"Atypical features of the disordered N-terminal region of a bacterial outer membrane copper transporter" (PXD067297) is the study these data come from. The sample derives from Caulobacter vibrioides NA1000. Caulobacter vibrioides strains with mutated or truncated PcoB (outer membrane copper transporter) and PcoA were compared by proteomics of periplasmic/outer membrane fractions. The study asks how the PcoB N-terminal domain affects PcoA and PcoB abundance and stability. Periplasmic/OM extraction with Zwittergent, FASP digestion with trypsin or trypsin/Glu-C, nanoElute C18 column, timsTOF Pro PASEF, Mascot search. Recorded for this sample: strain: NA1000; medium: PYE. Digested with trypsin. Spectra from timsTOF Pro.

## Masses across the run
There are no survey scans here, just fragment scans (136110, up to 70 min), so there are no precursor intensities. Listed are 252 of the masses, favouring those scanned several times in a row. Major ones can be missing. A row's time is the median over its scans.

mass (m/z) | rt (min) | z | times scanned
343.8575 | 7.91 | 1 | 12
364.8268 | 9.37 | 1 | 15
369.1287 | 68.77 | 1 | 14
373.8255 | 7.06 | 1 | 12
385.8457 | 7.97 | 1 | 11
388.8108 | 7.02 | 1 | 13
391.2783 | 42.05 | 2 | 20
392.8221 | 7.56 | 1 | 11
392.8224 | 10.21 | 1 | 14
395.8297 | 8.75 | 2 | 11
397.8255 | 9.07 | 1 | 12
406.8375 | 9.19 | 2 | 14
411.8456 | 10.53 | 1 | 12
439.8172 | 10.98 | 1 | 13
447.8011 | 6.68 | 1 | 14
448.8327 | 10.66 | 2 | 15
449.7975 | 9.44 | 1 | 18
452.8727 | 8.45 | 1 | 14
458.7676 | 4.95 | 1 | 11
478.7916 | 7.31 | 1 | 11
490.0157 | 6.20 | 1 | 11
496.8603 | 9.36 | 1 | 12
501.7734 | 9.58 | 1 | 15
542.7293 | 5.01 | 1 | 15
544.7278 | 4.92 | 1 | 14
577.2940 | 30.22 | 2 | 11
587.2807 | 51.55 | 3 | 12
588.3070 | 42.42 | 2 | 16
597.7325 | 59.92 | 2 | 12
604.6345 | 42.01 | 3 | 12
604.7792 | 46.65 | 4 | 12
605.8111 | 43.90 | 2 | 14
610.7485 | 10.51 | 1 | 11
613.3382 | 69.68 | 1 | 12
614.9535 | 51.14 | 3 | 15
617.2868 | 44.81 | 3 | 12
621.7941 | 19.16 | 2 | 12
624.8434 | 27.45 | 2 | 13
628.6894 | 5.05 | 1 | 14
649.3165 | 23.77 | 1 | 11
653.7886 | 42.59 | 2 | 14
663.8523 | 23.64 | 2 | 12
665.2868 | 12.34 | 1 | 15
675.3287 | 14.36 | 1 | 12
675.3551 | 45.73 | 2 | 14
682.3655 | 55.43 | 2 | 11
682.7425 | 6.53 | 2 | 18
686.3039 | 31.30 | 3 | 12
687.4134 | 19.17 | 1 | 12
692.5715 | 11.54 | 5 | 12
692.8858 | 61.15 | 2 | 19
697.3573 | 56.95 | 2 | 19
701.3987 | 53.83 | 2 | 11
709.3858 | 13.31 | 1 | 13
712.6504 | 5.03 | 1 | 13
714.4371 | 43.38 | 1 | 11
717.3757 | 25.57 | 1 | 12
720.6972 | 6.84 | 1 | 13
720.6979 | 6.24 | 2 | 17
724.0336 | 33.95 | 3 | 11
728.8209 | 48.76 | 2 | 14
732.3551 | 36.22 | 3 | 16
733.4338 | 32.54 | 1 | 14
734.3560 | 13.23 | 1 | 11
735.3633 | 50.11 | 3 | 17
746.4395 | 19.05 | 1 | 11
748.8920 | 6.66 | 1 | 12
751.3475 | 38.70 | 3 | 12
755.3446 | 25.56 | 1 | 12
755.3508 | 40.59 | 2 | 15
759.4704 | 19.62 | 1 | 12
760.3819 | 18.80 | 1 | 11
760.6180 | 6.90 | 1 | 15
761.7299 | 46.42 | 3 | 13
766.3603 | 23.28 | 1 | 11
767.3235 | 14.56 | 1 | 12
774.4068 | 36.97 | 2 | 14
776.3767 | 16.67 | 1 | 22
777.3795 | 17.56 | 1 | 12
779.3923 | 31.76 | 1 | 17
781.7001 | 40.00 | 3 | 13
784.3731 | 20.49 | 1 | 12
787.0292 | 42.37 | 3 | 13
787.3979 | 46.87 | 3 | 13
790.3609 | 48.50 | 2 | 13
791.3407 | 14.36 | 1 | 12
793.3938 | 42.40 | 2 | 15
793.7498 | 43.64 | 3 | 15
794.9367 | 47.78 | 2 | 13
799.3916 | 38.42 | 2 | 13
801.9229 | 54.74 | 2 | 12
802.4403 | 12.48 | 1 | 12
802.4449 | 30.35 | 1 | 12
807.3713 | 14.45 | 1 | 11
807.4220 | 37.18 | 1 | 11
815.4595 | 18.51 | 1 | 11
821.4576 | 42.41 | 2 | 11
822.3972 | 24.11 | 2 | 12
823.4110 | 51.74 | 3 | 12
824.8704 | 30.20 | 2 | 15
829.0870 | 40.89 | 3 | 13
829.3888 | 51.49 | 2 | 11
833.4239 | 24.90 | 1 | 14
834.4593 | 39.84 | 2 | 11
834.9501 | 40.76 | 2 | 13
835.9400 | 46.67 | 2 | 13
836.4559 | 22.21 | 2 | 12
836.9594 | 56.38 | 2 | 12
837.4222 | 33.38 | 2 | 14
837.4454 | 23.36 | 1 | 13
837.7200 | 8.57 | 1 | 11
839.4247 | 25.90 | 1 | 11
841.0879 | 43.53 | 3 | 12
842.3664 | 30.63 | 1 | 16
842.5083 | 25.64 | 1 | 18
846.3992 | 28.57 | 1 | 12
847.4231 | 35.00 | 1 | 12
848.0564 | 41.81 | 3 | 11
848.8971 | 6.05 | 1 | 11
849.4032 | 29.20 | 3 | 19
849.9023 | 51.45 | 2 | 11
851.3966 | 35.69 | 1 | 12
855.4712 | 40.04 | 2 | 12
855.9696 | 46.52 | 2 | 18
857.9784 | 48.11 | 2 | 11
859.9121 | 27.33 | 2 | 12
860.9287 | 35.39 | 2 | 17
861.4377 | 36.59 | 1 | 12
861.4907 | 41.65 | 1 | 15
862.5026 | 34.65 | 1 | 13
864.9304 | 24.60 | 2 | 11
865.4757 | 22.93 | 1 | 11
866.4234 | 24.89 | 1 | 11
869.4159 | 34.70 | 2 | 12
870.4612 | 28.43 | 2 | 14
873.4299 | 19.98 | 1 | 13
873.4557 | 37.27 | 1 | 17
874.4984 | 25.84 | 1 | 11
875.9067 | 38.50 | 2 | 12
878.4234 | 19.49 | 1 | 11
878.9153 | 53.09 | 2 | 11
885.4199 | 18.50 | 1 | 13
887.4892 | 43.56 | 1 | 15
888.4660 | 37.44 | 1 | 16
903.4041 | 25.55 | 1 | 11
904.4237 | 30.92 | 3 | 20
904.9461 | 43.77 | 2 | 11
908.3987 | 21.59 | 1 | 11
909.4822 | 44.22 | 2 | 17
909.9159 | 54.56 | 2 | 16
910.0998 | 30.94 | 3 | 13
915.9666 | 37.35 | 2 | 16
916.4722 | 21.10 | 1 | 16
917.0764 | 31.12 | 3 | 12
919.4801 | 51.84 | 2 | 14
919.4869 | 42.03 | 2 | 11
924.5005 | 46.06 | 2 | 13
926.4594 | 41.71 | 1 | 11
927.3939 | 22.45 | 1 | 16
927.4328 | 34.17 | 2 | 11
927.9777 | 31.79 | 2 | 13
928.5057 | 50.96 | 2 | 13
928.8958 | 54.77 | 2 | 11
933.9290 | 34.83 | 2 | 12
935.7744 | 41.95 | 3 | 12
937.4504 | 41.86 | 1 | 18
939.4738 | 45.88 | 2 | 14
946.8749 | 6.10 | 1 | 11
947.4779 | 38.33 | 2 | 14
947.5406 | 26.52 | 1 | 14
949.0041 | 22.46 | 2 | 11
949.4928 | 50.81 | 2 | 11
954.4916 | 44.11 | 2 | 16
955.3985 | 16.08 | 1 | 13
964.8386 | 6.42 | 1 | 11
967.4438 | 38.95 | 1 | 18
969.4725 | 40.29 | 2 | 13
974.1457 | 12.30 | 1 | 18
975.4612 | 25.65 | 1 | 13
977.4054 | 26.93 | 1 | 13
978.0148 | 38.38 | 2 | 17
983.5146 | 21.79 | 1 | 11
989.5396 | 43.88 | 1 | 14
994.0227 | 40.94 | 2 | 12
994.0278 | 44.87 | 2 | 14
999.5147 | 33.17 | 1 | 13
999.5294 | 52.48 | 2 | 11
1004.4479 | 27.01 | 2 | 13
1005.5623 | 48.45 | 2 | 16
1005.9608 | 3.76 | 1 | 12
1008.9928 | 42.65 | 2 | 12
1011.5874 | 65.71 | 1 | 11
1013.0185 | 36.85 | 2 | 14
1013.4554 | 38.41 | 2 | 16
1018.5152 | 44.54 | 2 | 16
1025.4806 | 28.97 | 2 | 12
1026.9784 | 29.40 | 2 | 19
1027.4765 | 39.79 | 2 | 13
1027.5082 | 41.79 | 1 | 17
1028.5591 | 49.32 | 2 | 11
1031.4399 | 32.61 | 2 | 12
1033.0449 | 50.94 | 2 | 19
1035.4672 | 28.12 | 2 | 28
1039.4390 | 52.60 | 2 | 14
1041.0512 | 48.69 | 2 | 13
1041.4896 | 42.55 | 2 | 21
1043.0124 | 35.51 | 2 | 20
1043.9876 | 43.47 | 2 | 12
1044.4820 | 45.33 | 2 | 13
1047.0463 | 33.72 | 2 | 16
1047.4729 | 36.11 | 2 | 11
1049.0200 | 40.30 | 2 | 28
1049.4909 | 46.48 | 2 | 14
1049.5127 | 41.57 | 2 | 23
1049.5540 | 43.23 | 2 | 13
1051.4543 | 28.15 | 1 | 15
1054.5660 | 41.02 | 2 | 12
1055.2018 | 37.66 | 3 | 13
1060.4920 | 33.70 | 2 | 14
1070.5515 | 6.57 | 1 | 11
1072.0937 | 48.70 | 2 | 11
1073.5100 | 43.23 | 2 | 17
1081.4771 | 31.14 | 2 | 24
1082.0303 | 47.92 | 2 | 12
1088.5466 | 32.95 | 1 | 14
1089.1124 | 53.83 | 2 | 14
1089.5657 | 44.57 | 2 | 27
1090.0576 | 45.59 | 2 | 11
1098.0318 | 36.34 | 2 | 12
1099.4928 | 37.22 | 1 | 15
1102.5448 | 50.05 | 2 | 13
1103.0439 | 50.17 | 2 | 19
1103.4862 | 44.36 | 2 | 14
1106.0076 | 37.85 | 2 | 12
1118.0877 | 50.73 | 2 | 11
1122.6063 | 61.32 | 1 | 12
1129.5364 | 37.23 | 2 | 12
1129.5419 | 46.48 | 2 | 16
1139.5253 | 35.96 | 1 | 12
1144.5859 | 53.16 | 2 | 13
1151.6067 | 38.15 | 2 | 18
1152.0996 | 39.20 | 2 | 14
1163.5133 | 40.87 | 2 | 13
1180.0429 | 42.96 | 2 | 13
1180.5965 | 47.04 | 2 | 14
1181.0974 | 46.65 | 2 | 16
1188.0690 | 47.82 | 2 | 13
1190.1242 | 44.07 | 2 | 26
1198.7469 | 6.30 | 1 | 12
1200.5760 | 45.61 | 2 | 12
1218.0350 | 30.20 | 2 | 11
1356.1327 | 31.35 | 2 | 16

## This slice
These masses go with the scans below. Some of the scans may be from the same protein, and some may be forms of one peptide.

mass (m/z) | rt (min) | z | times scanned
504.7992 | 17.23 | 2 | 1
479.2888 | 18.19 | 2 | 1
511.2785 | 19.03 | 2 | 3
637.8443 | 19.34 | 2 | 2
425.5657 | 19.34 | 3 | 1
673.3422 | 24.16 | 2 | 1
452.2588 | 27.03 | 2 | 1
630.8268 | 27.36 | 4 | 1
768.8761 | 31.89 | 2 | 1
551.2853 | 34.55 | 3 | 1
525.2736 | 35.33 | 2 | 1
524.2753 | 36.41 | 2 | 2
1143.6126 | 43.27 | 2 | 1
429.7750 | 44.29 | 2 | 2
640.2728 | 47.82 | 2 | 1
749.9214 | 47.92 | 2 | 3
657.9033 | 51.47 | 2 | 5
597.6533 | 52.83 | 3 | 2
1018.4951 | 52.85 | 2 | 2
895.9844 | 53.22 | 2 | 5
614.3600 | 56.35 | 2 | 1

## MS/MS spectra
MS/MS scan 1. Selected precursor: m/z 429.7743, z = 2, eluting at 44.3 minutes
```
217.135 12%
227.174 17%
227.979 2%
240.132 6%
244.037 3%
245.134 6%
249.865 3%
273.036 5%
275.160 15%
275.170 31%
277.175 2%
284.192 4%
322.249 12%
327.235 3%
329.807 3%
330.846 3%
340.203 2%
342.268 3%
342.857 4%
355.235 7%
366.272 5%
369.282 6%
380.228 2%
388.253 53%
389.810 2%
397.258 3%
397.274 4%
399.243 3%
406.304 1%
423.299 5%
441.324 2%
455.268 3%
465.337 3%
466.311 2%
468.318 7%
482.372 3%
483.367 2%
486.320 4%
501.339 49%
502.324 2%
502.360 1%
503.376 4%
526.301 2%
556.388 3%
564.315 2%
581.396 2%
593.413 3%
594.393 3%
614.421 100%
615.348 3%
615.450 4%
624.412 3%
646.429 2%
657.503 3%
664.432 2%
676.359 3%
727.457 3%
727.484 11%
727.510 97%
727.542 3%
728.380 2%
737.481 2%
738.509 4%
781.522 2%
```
Annotated peaks: 275.170 is y3, 388.253 is y4, 501.339 is y5, 614.421 is y6, 727.510 is y7, 245.134 is b2, 340.203 is b3-H2O, 217.135 is a2, 227.174 is LL internal, 355.235 is LLGA internal
ID: MLLLLGAK
Reliability: confident
Source protein: cysteine synthase (CCNA_03740, A0A0H3CE62)

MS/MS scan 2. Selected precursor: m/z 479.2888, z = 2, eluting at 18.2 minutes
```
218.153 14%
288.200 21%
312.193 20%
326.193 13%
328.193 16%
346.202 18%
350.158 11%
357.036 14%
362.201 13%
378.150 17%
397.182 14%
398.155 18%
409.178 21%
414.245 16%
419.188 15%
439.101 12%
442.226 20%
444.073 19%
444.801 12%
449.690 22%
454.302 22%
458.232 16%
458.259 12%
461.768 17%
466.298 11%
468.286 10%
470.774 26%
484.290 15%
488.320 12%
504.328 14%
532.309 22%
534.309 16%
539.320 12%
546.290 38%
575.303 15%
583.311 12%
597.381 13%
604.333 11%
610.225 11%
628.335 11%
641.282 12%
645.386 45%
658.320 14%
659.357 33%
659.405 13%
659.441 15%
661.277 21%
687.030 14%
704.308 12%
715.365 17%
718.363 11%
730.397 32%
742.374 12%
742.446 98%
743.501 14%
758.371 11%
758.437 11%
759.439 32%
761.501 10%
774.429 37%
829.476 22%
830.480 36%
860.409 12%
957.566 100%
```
Annotated peaks: 362.201 is y4, 532.309 is y6, 645.386 is y7, 742.446 is y8, 829.476 is y9, 470.774 is prec-NH3(2+), 957.566 is prec
ID: KSPLAVAGSK
Reliability: confident
Source protein: Delta 3,5-delta2,4-dienoyl-CoA isomerase (CCNA_00358, A0A0H3C541)

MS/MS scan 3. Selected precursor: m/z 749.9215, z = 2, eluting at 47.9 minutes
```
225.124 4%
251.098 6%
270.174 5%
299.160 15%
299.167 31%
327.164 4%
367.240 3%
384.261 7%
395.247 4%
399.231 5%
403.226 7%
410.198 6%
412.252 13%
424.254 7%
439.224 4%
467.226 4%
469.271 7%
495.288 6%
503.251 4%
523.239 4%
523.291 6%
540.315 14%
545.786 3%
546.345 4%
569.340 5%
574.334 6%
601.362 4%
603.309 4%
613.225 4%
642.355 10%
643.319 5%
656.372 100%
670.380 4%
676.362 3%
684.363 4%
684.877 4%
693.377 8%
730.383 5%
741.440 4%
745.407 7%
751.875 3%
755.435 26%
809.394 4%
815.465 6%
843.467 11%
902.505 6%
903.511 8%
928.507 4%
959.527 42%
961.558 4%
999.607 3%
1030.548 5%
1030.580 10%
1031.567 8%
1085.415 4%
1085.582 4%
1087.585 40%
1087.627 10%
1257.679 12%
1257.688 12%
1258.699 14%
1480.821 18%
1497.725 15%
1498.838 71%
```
Annotated peaks: 403.226 is y3, 656.372 is y6, 755.435 is y7, 902.505 is y8, 959.527 is y9, 1030.580 is y10, 1087.585 is y11, 1257.688 is y13, 693.377 is y14(2+), 299.167 is b3, 412.252 is b4, 469.271 is b5, 540.315 is b6, 843.467 is b9, 684.363 is y14-H2O(2+), 684.877 is y14-NH3(2+), 225.124 is b2-NH3, 523.291 is b6-NH3, 384.261 is a4, 1498.838 is prec, 1258.699 is y13 13C
ID: IQGIGAGFVPGVLDR
Reliability: confident
Source protein: cysteine synthase (CCNA_03740, A0A0H3CE62)

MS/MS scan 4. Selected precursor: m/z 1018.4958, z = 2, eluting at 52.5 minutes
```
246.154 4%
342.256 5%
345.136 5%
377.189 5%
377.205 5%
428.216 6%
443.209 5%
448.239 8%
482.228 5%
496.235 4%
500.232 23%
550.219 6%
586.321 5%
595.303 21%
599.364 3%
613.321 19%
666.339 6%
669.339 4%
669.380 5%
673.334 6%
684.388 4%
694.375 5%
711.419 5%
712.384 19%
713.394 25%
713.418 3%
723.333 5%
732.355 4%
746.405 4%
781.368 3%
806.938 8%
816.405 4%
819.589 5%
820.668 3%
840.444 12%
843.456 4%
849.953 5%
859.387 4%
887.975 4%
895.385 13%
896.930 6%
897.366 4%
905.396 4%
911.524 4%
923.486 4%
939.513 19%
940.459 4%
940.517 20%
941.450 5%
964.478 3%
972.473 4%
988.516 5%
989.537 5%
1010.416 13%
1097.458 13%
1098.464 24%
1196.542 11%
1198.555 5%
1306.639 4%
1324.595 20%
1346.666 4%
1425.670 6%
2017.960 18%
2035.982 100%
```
Annotated peaks: 246.154 is y2, 377.189 is y3, 448.239 is y4, 595.303 is y5, 666.339 is y6, 781.368 is y7, 1010.416 is y9, 1097.458 is y10, 1196.542 is y11, 1324.595 is y12, 940.459 is y17(2+), 500.232 is b5, 613.321 is b6, 712.384 is b7, 840.444 is b8, 939.513 is b9, 482.228 is b5-H2O, 694.375 is b7-H2O, 684.388 is a7, 911.524 is a9, 2035.982 is prec, 940.517 is b9 13C
ID: GVIDDIVQVSNDDAFAMAR
Reliability: confident
Source protein: cysteine synthase (CCNA_03740, A0A0H3CE62)

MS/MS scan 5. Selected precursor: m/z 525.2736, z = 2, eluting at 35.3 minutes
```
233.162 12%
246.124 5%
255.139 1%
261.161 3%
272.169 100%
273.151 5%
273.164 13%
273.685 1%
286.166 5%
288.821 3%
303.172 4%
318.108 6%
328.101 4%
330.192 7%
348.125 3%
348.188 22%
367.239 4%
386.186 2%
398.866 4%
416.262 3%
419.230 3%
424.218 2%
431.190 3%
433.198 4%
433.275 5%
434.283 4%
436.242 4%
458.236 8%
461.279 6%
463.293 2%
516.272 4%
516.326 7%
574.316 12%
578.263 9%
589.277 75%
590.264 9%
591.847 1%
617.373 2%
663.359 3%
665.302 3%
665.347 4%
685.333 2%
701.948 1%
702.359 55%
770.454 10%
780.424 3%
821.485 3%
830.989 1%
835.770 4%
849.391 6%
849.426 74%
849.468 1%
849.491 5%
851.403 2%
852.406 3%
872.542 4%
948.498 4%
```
Annotated peaks: 272.169 is y2, 458.236 is y4, 589.277 is y5, 702.359 is y6, 849.426 is y7, 948.498 is y8, 348.188 is b3, 461.279 is b4, 663.359 is b6, 685.333 is y6-NH3, 574.316 is b5-H2O, 516.272 is prec-H2O(2+), 261.161 is FL internal
ID: TVFLMADPR
Reliability: confident
Source protein: Phosphopantetheine adenylyltransferase (coaD, B8GVE7)

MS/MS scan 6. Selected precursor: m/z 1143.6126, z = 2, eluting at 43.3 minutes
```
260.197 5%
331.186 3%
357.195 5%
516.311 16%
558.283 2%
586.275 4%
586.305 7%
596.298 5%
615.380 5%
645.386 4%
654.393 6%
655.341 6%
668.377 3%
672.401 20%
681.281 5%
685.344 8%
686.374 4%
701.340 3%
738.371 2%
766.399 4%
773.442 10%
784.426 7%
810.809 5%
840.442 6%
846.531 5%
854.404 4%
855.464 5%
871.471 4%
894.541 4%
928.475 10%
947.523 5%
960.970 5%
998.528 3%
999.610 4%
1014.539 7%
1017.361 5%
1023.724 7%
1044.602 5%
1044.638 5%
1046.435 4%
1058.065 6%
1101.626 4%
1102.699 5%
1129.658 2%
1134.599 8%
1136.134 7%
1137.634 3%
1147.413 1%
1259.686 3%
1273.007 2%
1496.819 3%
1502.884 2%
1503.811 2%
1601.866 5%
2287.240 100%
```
Annotated peaks: 260.197 is y2, 516.311 is y5, 615.380 is y6, 672.401 is y7, 773.442 is y8, 1044.602 is y11, 1101.626 is y12, 1259.686 is y14, 1601.866 is y18, 586.275 is b7, 685.344 is b8, 784.426 is b9, 928.475 is b11, 766.399 is b9-H2O, 558.283 is a7, 1134.599 is prec-H2O(2+)
ID: TAGAVDAVVSGVGTGGTITGVGQALK
Reliability: probable
Source protein: cysteine synthase (CCNA_03740, A0A0H3CE62)

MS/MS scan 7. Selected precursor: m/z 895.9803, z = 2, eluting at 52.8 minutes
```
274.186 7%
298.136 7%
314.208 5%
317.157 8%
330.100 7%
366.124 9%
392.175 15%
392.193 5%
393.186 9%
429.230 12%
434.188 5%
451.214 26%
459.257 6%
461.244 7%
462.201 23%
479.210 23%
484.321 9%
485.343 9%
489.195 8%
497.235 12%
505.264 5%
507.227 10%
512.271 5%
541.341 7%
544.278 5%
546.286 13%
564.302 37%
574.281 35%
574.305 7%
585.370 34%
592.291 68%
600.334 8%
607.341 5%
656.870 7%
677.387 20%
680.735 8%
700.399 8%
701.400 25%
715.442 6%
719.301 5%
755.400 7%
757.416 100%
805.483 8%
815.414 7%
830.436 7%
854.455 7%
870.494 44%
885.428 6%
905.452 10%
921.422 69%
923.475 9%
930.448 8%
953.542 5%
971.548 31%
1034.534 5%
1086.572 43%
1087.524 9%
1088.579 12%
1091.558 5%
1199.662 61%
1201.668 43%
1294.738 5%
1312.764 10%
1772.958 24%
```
Annotated peaks: 274.186 is y2, 484.321 is y4, 585.370 is y5, 700.399 is y6, 757.416 is y7, 870.494 is y8, 971.548 is y9, 1086.572 is y10, 1199.662 is y11, 600.334 is y11(2+), 656.870 is y12(2+), 392.175 is b3, 479.210 is b4, 592.291 is b5, 1034.534 is b9, 1091.558 is b10, 953.542 is y9-H2O, 1294.738 is y12-H2O, 830.436 is y15-H2O(2+), 574.281 is b5-H2O, 451.214 is a4, 564.302 is a5, 314.208 is SII internal, 429.230 is DSII internal
ID: IYDSIIDTIGDTPLVR
Reliability: confident
Source protein: cysteine synthase (CCNA_03740, A0A0H3CE62)

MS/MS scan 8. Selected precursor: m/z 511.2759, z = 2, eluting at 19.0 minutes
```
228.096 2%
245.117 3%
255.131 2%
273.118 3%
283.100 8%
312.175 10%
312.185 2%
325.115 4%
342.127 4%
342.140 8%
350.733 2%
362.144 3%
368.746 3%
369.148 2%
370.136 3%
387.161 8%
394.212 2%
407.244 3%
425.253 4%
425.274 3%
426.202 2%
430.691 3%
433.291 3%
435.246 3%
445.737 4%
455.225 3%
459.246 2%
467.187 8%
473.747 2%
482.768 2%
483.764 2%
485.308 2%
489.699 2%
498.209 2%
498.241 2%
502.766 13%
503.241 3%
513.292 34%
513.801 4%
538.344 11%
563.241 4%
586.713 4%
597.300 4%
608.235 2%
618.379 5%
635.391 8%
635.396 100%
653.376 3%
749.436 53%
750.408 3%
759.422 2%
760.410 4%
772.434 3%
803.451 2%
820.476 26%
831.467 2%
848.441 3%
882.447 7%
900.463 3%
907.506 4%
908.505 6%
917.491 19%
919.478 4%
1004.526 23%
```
Annotated peaks: 312.175 is y2, 538.344 is y4, 635.396 is y5, 749.436 is y6, 820.476 is y7, 907.506 is y8, 273.118 is b3, 387.161 is b4, 597.300 is b6, 803.451 is y7-NH3, 369.148 is b4-H2O, 370.136 is b4-NH3, 467.187 is b5-NH3, 502.766 is prec-NH3(2+)
ID: NSANPLIHR
Reliability: confident
Source protein: cysteine synthase (CCNA_03740, A0A0H3CE62)

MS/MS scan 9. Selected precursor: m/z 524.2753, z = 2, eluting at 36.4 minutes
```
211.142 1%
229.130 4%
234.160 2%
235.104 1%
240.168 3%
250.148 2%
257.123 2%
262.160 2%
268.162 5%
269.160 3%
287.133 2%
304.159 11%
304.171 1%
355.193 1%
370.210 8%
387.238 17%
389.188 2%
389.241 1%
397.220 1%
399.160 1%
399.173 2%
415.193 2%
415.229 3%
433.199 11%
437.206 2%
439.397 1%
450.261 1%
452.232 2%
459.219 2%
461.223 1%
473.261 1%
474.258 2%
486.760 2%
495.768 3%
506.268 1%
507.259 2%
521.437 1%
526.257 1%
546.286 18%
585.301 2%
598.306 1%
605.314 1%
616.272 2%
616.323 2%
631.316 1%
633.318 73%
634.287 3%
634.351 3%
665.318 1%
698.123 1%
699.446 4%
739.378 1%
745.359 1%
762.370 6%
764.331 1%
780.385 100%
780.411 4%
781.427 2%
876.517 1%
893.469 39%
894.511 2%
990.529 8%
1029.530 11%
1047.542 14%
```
Annotated peaks: 304.159 is y2, 433.199 is y3, 546.286 is y4, 633.318 is y5, 780.385 is y6, 893.469 is y7, 990.529 is y8, 495.768 is y8(2+), 268.162 is b3, 415.229 is b4, 287.133 is y2-NH3, 415.193 is y3-H2O, 762.370 is y6-H2O, 486.760 is y8-H2O(2+), 397.220 is b4-H2O, 240.168 is a3, 387.238 is a4, 1047.542 is prec, 211.142 is PL internal
ID: GPLFSLEER
Reliability: confident
Source protein: Phosphopantetheine adenylyltransferase (coaD, B8GVE7)

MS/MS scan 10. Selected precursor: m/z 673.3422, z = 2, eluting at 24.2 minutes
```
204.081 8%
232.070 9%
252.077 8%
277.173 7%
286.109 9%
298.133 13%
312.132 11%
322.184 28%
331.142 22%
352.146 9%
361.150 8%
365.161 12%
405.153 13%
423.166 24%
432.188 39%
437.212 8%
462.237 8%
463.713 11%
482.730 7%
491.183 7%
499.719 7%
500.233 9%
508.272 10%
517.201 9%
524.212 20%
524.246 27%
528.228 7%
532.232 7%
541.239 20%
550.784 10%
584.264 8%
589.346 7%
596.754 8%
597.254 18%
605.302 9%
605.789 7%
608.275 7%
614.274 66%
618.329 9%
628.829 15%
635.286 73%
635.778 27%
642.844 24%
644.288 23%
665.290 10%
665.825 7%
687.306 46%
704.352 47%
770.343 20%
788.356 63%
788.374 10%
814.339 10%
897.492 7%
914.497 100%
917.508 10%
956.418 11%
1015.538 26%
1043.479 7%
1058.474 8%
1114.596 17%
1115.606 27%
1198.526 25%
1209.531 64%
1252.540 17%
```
Annotated peaks: 704.352 is y7, 914.497 is y9, 1015.538 is y10, 508.272 is y10(2+), 1114.596 is y11, 331.142 is b3, 432.188 is b4, 204.081 is a2, 361.150 is C[Carbamidomethyl]VT internal
ID: AC[Carbamidomethyl]VTPISGVGEQK
Reliability: probable
Source protein: Membrane-bound aldehyde dehydrogenase iron-sulfur protein (CCNA_02353, A0A0H3CAF9)

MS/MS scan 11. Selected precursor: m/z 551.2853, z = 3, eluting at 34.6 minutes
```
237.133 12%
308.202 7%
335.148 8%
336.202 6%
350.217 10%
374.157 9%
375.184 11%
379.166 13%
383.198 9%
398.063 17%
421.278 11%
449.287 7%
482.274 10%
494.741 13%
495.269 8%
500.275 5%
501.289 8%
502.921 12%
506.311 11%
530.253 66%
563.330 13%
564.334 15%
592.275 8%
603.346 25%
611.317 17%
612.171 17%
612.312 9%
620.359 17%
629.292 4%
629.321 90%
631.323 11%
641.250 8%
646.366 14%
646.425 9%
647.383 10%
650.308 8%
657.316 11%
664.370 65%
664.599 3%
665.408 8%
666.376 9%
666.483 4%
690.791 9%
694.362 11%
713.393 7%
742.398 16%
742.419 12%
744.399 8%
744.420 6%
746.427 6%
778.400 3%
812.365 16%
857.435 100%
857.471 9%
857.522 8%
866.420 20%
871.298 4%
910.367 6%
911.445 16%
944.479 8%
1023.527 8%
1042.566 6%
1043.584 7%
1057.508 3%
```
Annotated peaks: 374.157 is y3, 530.253 is y4, 629.321 is y5, 742.419 is y6, 857.435 is y7, 494.741 is y8(2+), 237.133 is b2, 336.202 is b3, 449.287 is b4, 506.311 is b5, 563.330 is b6, 664.370 is b7, 1023.527 is b10, 611.317 is y5-H2O, 650.308 is y12-NH3(2+), 646.366 is b7-H2O, 744.399 is b14-NH3(2+), 308.202 is a3, 350.217 is HVL internal, 482.274 is VRPE internal
ID: VHVLGGTMDLVRPEE
Reliability: confident
Source protein: WecG/TagA-family glycosyltransferase HfsJ (hfsJ, A0A0H3C3R6)

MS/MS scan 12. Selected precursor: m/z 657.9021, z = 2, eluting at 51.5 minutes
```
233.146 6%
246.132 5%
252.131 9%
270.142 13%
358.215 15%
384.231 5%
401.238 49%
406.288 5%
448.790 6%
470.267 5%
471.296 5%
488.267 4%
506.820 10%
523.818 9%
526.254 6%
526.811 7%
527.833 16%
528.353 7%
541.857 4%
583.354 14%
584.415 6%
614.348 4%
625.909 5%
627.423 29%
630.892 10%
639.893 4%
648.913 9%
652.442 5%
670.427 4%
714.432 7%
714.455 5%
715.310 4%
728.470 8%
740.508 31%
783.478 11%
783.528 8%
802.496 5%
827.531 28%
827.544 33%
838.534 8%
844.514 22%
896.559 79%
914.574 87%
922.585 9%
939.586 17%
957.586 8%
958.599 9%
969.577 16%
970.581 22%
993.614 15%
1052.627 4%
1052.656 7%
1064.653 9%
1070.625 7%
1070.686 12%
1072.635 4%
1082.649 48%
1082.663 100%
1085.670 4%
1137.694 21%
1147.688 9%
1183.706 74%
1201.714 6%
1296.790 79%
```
Against scan 1, the neutral mass is about 456.26 Da heavier. Moved by the same mass: that scan's y4 to 844.514 (y8 here), y5 to 957.586 (y9 here), y6 to 1070.686 (y10 here).
Annotated peaks: 233.146 is y2, 844.514 is y8, 957.586 is y9, 1070.686 is y10, 358.215 is b3, 471.296 is b4, 1082.663 is b10, 939.586 is y9-H2O, 1052.656 is y10-H2O, 1064.653 is b10-H2O, 648.913 is prec-H2O(2+)
ID: MLLLLGAKLELT
Reliability: possible
Source protein: cysteine synthase (CCNA_03740, A0A0H3CE62), if the peptide is right

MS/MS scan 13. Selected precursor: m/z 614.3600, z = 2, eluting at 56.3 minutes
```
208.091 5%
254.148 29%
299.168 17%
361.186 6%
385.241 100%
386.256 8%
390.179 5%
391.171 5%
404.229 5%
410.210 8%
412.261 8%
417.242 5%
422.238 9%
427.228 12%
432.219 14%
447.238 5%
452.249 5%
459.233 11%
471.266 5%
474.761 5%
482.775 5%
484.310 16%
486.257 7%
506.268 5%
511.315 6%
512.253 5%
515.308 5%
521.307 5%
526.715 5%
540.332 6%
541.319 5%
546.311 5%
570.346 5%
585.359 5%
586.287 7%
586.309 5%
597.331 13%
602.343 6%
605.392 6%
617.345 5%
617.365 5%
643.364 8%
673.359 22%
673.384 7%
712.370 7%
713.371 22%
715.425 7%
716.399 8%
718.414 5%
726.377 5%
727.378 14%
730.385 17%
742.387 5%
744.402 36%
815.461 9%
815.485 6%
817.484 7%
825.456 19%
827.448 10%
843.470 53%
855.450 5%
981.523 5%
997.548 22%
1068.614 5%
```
Compared with scan 3, this peptide measures about 271.12 Da lighter. The peaks in common include that scan's b3, b4 and b9. Shifted by that mass: that scan's y6 to 385.241 (y4 here), y7 to 484.310 (y5 here).
Annotated peaks: 385.241 is y4, 484.310 is y5, 299.168 is b3, 412.261 is b4, 597.331 is b7, 744.402 is b8, 843.470 is b9, 997.548 is b11, 452.249 is b5-NH3, 727.378 is b8-NH3, 825.456 is b9-H2O, 254.148 is VPG internal
ID: IQGIGAGFVPGVL
Reliability: confident
Source protein: cysteine synthase (CCNA_03740, A0A0H3CE62)

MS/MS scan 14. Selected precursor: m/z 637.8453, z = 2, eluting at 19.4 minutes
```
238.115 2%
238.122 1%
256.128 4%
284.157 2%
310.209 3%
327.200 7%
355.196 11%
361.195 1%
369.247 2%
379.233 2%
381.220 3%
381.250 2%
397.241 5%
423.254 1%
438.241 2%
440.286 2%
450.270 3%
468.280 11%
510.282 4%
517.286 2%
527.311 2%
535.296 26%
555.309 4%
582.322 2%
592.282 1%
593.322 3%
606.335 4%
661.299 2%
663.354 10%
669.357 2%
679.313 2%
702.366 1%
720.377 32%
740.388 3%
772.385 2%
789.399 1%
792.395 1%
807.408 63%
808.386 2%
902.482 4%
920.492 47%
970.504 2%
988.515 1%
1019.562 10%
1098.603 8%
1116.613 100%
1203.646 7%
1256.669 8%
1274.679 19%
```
Annotated peaks: 381.220 is y3, 438.241 is y4, 535.296 is y5, 606.335 is y6, 663.354 is y7, 720.377 is y8, 807.408 is y9, 920.492 is y10, 1019.562 is y11, 510.282 is y11(2+), 1116.613 is y12, 1203.646 is y13, 256.128 is b3, 355.196 is b4, 468.280 is b5, 555.309 is b6, 669.357 is b8, 740.388 is b9, 789.399 is y9-H2O, 902.482 is y10-H2O, 1098.603 is y12-H2O, 593.322 is y13-H2O(2+), 450.270 is b5-H2O, 327.200 is a4, 440.286 is a5, 1274.679 is prec, 284.157 is SPV internal, 310.209 is PVL internal, 397.241 is SPVL internal
ID: ASPVLSGGAPGPHK
Reliability: confident
Source protein: cysteine synthase (CCNA_03740, A0A0H3CE62)

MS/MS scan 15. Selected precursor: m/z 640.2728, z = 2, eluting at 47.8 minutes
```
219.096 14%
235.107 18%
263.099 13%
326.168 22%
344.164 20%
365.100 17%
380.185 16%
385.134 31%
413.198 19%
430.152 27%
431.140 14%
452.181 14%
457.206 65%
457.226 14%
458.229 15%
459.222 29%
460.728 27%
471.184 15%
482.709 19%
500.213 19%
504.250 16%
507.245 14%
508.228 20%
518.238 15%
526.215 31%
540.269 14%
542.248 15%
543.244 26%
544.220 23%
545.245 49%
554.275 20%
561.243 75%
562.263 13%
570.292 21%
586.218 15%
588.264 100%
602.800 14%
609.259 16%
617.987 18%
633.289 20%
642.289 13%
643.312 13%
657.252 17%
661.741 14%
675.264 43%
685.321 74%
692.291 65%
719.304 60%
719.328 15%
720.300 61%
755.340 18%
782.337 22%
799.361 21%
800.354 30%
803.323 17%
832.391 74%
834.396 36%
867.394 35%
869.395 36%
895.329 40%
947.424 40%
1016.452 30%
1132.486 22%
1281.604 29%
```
Annotated peaks: 219.096 is y2, 561.243 is y5, 692.291 is y6, 263.099 is b2, 459.222 is b4, 588.264 is b5, 719.304 is b6, 832.391 is b7, 947.424 is b8, 1132.486 is b10, 430.152 is y4-H2O, 431.140 is y4-NH3, 543.244 is y5-H2O, 544.220 is y5-NH3, 675.264 is y6-NH3, 803.323 is y7-H2O, 235.107 is a2, 326.168 is PVE internal, 457.206 is PVEM internal, 570.292 is PVEMI internal, 685.321 is PVEMID internal
ID: FDPVEMIDNAE
Reliability: confident
Source protein: Transcriptional regulator, antitoxin protein higA (higA, A0A0H3CCG3)

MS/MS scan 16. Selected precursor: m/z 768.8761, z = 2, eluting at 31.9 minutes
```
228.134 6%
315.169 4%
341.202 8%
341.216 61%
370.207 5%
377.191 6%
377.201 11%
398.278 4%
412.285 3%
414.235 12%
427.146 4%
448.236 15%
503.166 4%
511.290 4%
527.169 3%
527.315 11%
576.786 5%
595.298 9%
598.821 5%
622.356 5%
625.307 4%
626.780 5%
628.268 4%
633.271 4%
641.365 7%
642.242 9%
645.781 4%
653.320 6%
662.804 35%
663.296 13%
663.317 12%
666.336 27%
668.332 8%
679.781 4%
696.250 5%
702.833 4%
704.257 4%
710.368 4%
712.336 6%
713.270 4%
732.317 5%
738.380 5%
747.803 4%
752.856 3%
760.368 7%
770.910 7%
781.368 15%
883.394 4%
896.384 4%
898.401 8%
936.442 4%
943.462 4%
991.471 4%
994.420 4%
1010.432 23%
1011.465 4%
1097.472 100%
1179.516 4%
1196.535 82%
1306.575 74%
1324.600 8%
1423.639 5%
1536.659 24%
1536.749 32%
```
Against scan 4, the neutral mass is about 499.24 Da lighter. Shared peaks include that scan's y4, y5, y6, y7, y9, y10, y11 and y12.
Annotated peaks: 377.201 is y3, 448.236 is y4, 595.298 is y5, 666.336 is y6, 781.368 is y7, 896.384 is y8, 1010.432 is y9, 1097.472 is y10, 1196.535 is y11, 1324.600 is y12, 662.804 is y12(2+), 1423.639 is y13, 712.336 is y13(2+), 341.216 is b3, 527.315 is b5, 641.365 is b6, 1179.516 is y11-NH3, 1306.575 is y12-H2O, 738.380 is b7-H2O, 760.368 is prec-NH3(2+), 1536.749 is prec, 228.134 is VQ internal, 315.169 is QVS internal, 414.235 is VQVS internal
ID: IVQVSNDDAFAMAR
Reliability: confident
Source protein: cysteine synthase (CCNA_03740, A0A0H3CE62)

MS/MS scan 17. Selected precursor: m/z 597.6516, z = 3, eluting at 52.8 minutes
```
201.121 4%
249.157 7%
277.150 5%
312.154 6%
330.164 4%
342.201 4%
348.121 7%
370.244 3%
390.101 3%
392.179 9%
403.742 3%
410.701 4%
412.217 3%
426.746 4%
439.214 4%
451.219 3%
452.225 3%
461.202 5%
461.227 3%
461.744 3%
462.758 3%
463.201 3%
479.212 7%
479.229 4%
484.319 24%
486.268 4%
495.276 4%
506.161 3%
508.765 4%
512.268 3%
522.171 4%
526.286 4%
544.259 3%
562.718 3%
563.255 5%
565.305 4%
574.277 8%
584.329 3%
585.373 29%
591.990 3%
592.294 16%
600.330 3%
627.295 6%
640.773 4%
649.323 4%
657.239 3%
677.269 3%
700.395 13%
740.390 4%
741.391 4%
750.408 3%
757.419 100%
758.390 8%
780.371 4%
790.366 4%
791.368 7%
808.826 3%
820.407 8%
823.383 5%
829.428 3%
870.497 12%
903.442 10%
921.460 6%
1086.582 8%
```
The same neutral mass as scan 7, at another charge and at about the same time. The peaks in common include scan 7's b5, y4, y5, y6, y7, y8, y10 and y11(2+).
Annotated peaks: 484.319 is y4, 585.373 is y5, 700.395 is y6, 757.419 is y7, 870.497 is y8, 486.268 is y9(2+), 1086.582 is y10, 600.330 is y11(2+), 277.150 is b2, 392.179 is b3, 479.212 is b4, 592.294 is b5, 820.407 is b7, 921.460 is b8, 370.244 is y3-NH3, 740.390 is y7-NH3, 426.746 is y8-H2O(2+), 461.202 is b4-H2O, 574.277 is b5-H2O, 903.442 is b8-H2O, 249.157 is a2, 451.219 is a4, 591.990 is prec-NH3(3+), 201.121 is SI internal, 312.154 is IDT-H2O internal, 330.164 is IDT internal, 342.201 is IID internal
ID: IYDSIIDTIGDTPLVR
Reliability: confident
Source protein: cysteine synthase (CCNA_03740, A0A0H3CE62)

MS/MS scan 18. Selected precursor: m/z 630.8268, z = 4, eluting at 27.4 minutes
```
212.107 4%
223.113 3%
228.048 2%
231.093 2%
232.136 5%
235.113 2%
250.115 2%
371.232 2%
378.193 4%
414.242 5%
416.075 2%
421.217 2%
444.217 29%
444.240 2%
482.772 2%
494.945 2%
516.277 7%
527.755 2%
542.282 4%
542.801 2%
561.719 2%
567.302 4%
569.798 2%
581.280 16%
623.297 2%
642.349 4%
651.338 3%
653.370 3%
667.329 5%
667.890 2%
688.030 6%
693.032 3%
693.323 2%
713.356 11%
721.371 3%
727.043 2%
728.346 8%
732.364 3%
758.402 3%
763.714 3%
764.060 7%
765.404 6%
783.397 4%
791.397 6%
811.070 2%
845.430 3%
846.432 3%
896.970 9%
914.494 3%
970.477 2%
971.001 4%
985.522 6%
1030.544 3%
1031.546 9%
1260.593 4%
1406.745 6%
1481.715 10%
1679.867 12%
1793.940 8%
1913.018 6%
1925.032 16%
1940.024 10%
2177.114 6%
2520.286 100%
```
Annotated peaks: 232.136 is y2, 444.217 is y4, 581.280 is y5, 728.346 is y6, 421.217 is y7(2+), 1406.745 is y13, 567.302 is y15(3+), 914.494 is y16(2+), 1925.032 is y17, 642.349 is y17(3+), 1031.546 is y18(2+), 688.030 is y18(3+), 2177.114 is y19, 764.060 is y20(3+), 693.323 is b6, 1481.715 is b13, 1679.867 is b15, 896.970 is b16(2+), 1940.024 is b17, 693.032 is b18(3+), 763.714 is b20(3+), 732.364 is b13-H2O(2+), 1030.544 is b18-NH3(2+), 2520.286 is prec
ID: TELDHPQHRPNVGVVLFHPDGR
Reliability: confident
Source protein: RNA pyrophosphohydrolase (rppH, B8H5H3)

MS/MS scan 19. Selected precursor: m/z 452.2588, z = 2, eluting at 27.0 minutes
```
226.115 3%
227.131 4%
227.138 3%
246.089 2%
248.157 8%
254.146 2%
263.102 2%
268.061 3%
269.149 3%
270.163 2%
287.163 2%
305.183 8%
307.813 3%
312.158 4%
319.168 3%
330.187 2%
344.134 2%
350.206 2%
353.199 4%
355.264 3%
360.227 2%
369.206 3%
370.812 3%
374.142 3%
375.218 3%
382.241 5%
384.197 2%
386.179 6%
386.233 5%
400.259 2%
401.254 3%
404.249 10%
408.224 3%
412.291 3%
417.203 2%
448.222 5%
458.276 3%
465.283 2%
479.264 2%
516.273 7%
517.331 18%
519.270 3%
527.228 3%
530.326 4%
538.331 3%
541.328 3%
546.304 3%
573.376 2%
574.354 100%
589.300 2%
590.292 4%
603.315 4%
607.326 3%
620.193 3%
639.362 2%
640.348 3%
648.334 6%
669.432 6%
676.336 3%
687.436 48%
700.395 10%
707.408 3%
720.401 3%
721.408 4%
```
Annotated peaks: 248.157 is y2, 305.183 is y3, 404.249 is y4, 517.331 is y5, 574.354 is y6, 687.436 is y7, 386.233 is y4-H2O, 669.432 is y7-H2O, 312.158 is b3-H2O
ID: DTLGLVGTK
Reliability: confident
Source protein: Membrane-bound aldehyde dehydrogenase iron-sulfur protein (CCNA_02353, A0A0H3CAF9)

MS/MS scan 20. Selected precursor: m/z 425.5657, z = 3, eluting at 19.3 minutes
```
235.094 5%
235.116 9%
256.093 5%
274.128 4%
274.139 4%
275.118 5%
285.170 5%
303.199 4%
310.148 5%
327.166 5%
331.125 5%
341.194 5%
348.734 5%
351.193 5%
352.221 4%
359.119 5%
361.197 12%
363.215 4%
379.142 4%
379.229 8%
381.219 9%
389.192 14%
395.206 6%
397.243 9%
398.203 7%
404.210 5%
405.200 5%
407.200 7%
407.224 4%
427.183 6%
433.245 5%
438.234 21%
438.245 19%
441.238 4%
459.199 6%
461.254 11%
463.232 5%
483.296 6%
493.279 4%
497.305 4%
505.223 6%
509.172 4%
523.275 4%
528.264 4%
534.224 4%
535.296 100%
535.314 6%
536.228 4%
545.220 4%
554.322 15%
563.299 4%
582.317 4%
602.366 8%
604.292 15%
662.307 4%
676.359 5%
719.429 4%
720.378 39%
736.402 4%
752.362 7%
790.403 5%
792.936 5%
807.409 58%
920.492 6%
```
Same neutral mass as scan 14, at another charge and at about the same time. The peaks in common include scan 14's y3, y4, y5, y8, y9 and y10.
Annotated peaks: 381.219 is y3, 438.245 is y4, 535.296 is y5, 720.378 is y8, 807.409 is y9, 404.210 is y9(2+), 920.492 is y10, 363.215 is y3-H2O, 395.206 is y9-H2O(2+), 389.192 is PGPH internal, 397.243 is SPVL internal
ID: ASPVLSGGAPGPHK
Reliability: probable
Source protein: cysteine synthase (CCNA_03740, A0A0H3CE62)

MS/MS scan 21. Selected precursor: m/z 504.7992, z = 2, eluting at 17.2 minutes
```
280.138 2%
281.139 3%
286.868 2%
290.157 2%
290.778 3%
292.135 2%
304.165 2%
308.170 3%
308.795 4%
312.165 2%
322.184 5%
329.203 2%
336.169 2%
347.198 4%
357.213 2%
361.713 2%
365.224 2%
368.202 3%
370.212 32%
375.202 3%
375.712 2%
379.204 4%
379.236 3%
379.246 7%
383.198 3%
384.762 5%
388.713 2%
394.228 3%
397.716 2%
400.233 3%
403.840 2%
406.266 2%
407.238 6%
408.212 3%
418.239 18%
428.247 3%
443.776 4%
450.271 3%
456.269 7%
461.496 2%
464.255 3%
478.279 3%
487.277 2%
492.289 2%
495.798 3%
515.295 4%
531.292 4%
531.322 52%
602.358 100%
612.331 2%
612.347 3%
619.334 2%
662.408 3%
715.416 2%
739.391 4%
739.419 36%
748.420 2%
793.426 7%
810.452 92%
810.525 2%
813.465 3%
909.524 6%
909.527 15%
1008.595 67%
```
Annotated peaks: 347.198 is y3, 418.239 is y4, 531.322 is y5, 602.358 is y6, 739.419 is y7, 370.212 is y7(2+), 810.452 is y8, 909.527 is y9, 407.238 is b4, 478.279 is b5, 400.233 is y4-H2O, 793.426 is y8-NH3, 379.246 is a4, 495.798 is prec-H2O(2+), 1008.595 is prec, 280.138 is AHA internal, 308.170 is VAH internal, 322.184 is HAL internal, 357.213 is ALAT internal
ID: VVAHALATAR
Reliability: confident
Source protein: Delta 3,5-delta2,4-dienoyl-CoA isomerase (CCNA_00358, A0A0H3C541)

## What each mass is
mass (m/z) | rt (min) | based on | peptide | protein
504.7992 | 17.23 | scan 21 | VVAHALATAR | Delta 3,5-delta2,4-dienoyl-CoA isomerase (A0A0H3C541)
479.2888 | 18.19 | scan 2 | KSPLAVAGSK | Delta 3,5-delta2,4-dienoyl-CoA isomerase (A0A0H3C541)
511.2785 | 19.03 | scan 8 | NSANPLIHR | cysteine synthase (A0A0H3CE62)
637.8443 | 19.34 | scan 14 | ASPVLSGGAPGPHK | cysteine synthase (A0A0H3CE62)
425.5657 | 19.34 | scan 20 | ASPVLSGGAPGPHK | cysteine synthase (A0A0H3CE62)
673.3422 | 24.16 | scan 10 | AC[Carbamidomethyl]VTPISGVGEQK | Membrane-bound aldehyde dehydrogenase iron-sulfur protein (A0A0H3CAF9)
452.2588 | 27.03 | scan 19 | DTLGLVGTK | Membrane-bound aldehyde dehydrogenase iron-sulfur protein (A0A0H3CAF9)
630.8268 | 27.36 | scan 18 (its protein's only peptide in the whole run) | TELDHPQHRPNVGVVLFHPDGR | rppH (rests on one peptide)
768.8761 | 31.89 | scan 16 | IVQVSNDDAFAMAR | cysteine synthase (A0A0H3CE62)
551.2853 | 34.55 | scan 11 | VHVLGGTMDLVRPEE | hfsJ
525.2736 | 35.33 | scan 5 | TVFLMADPR | coaD
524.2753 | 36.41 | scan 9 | GPLFSLEER | coaD
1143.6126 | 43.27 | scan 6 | TAGAVDAVVSGVGTGGTITGVGQALK | cysteine synthase (A0A0H3CE62)
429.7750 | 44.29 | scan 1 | MLLLLGAK | cysteine synthase (A0A0H3CE62)
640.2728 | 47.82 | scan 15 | FDPVEMIDNAE | higA
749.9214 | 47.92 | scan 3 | IQGIGAGFVPGVLDR | cysteine synthase (A0A0H3CE62)
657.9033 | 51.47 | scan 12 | MLLLLGAKLELT (uncertain) | cysteine synthase (A0A0H3CE62), if the peptide is right
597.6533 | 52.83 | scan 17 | IYDSIIDTIGDTPLVR | cysteine synthase (A0A0H3CE62)
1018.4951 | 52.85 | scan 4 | GVIDDIVQVSNDDAFAMAR | cysteine synthase (A0A0H3CE62)
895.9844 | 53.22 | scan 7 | IYDSIIDTIGDTPLVR | cysteine synthase (A0A0H3CE62)
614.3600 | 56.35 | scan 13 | IQGIGAGFVPGVL | cysteine synthase (A0A0H3CE62)

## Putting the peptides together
- Scans 1, 3, 4, 6, 7, 8, 13, 14, 16, 17 and 20: 9 peptides of cysteine synthase (CCNA_03740, A0A0H3CE62). These scans cover residues 21-36, 125-132, 167-175, 186-211 and 226-273 of its 328 residues. Scan 12 may belong here too.
- Scans 2 and 21: 2 peptides of Delta 3,5-delta2,4-dienoyl-CoA isomerase (CCNA_00358, A0A0H3C541). These scans cover residues 207-216 and 221-230 of its 286 residues.
- Scans 5 and 9: 2 peptides of Phosphopantetheine adenylyltransferase (coaD, B8GVE7). These scans cover residues 42-50 and 117-125 of its 163 residues.
- Scans 10 and 19: 2 peptides of Membrane-bound aldehyde dehydrogenase iron-sulfur protein (CCNA_02353, A0A0H3CAF9). These scans cover residues 28-36 and 58-70 of its 154 residues.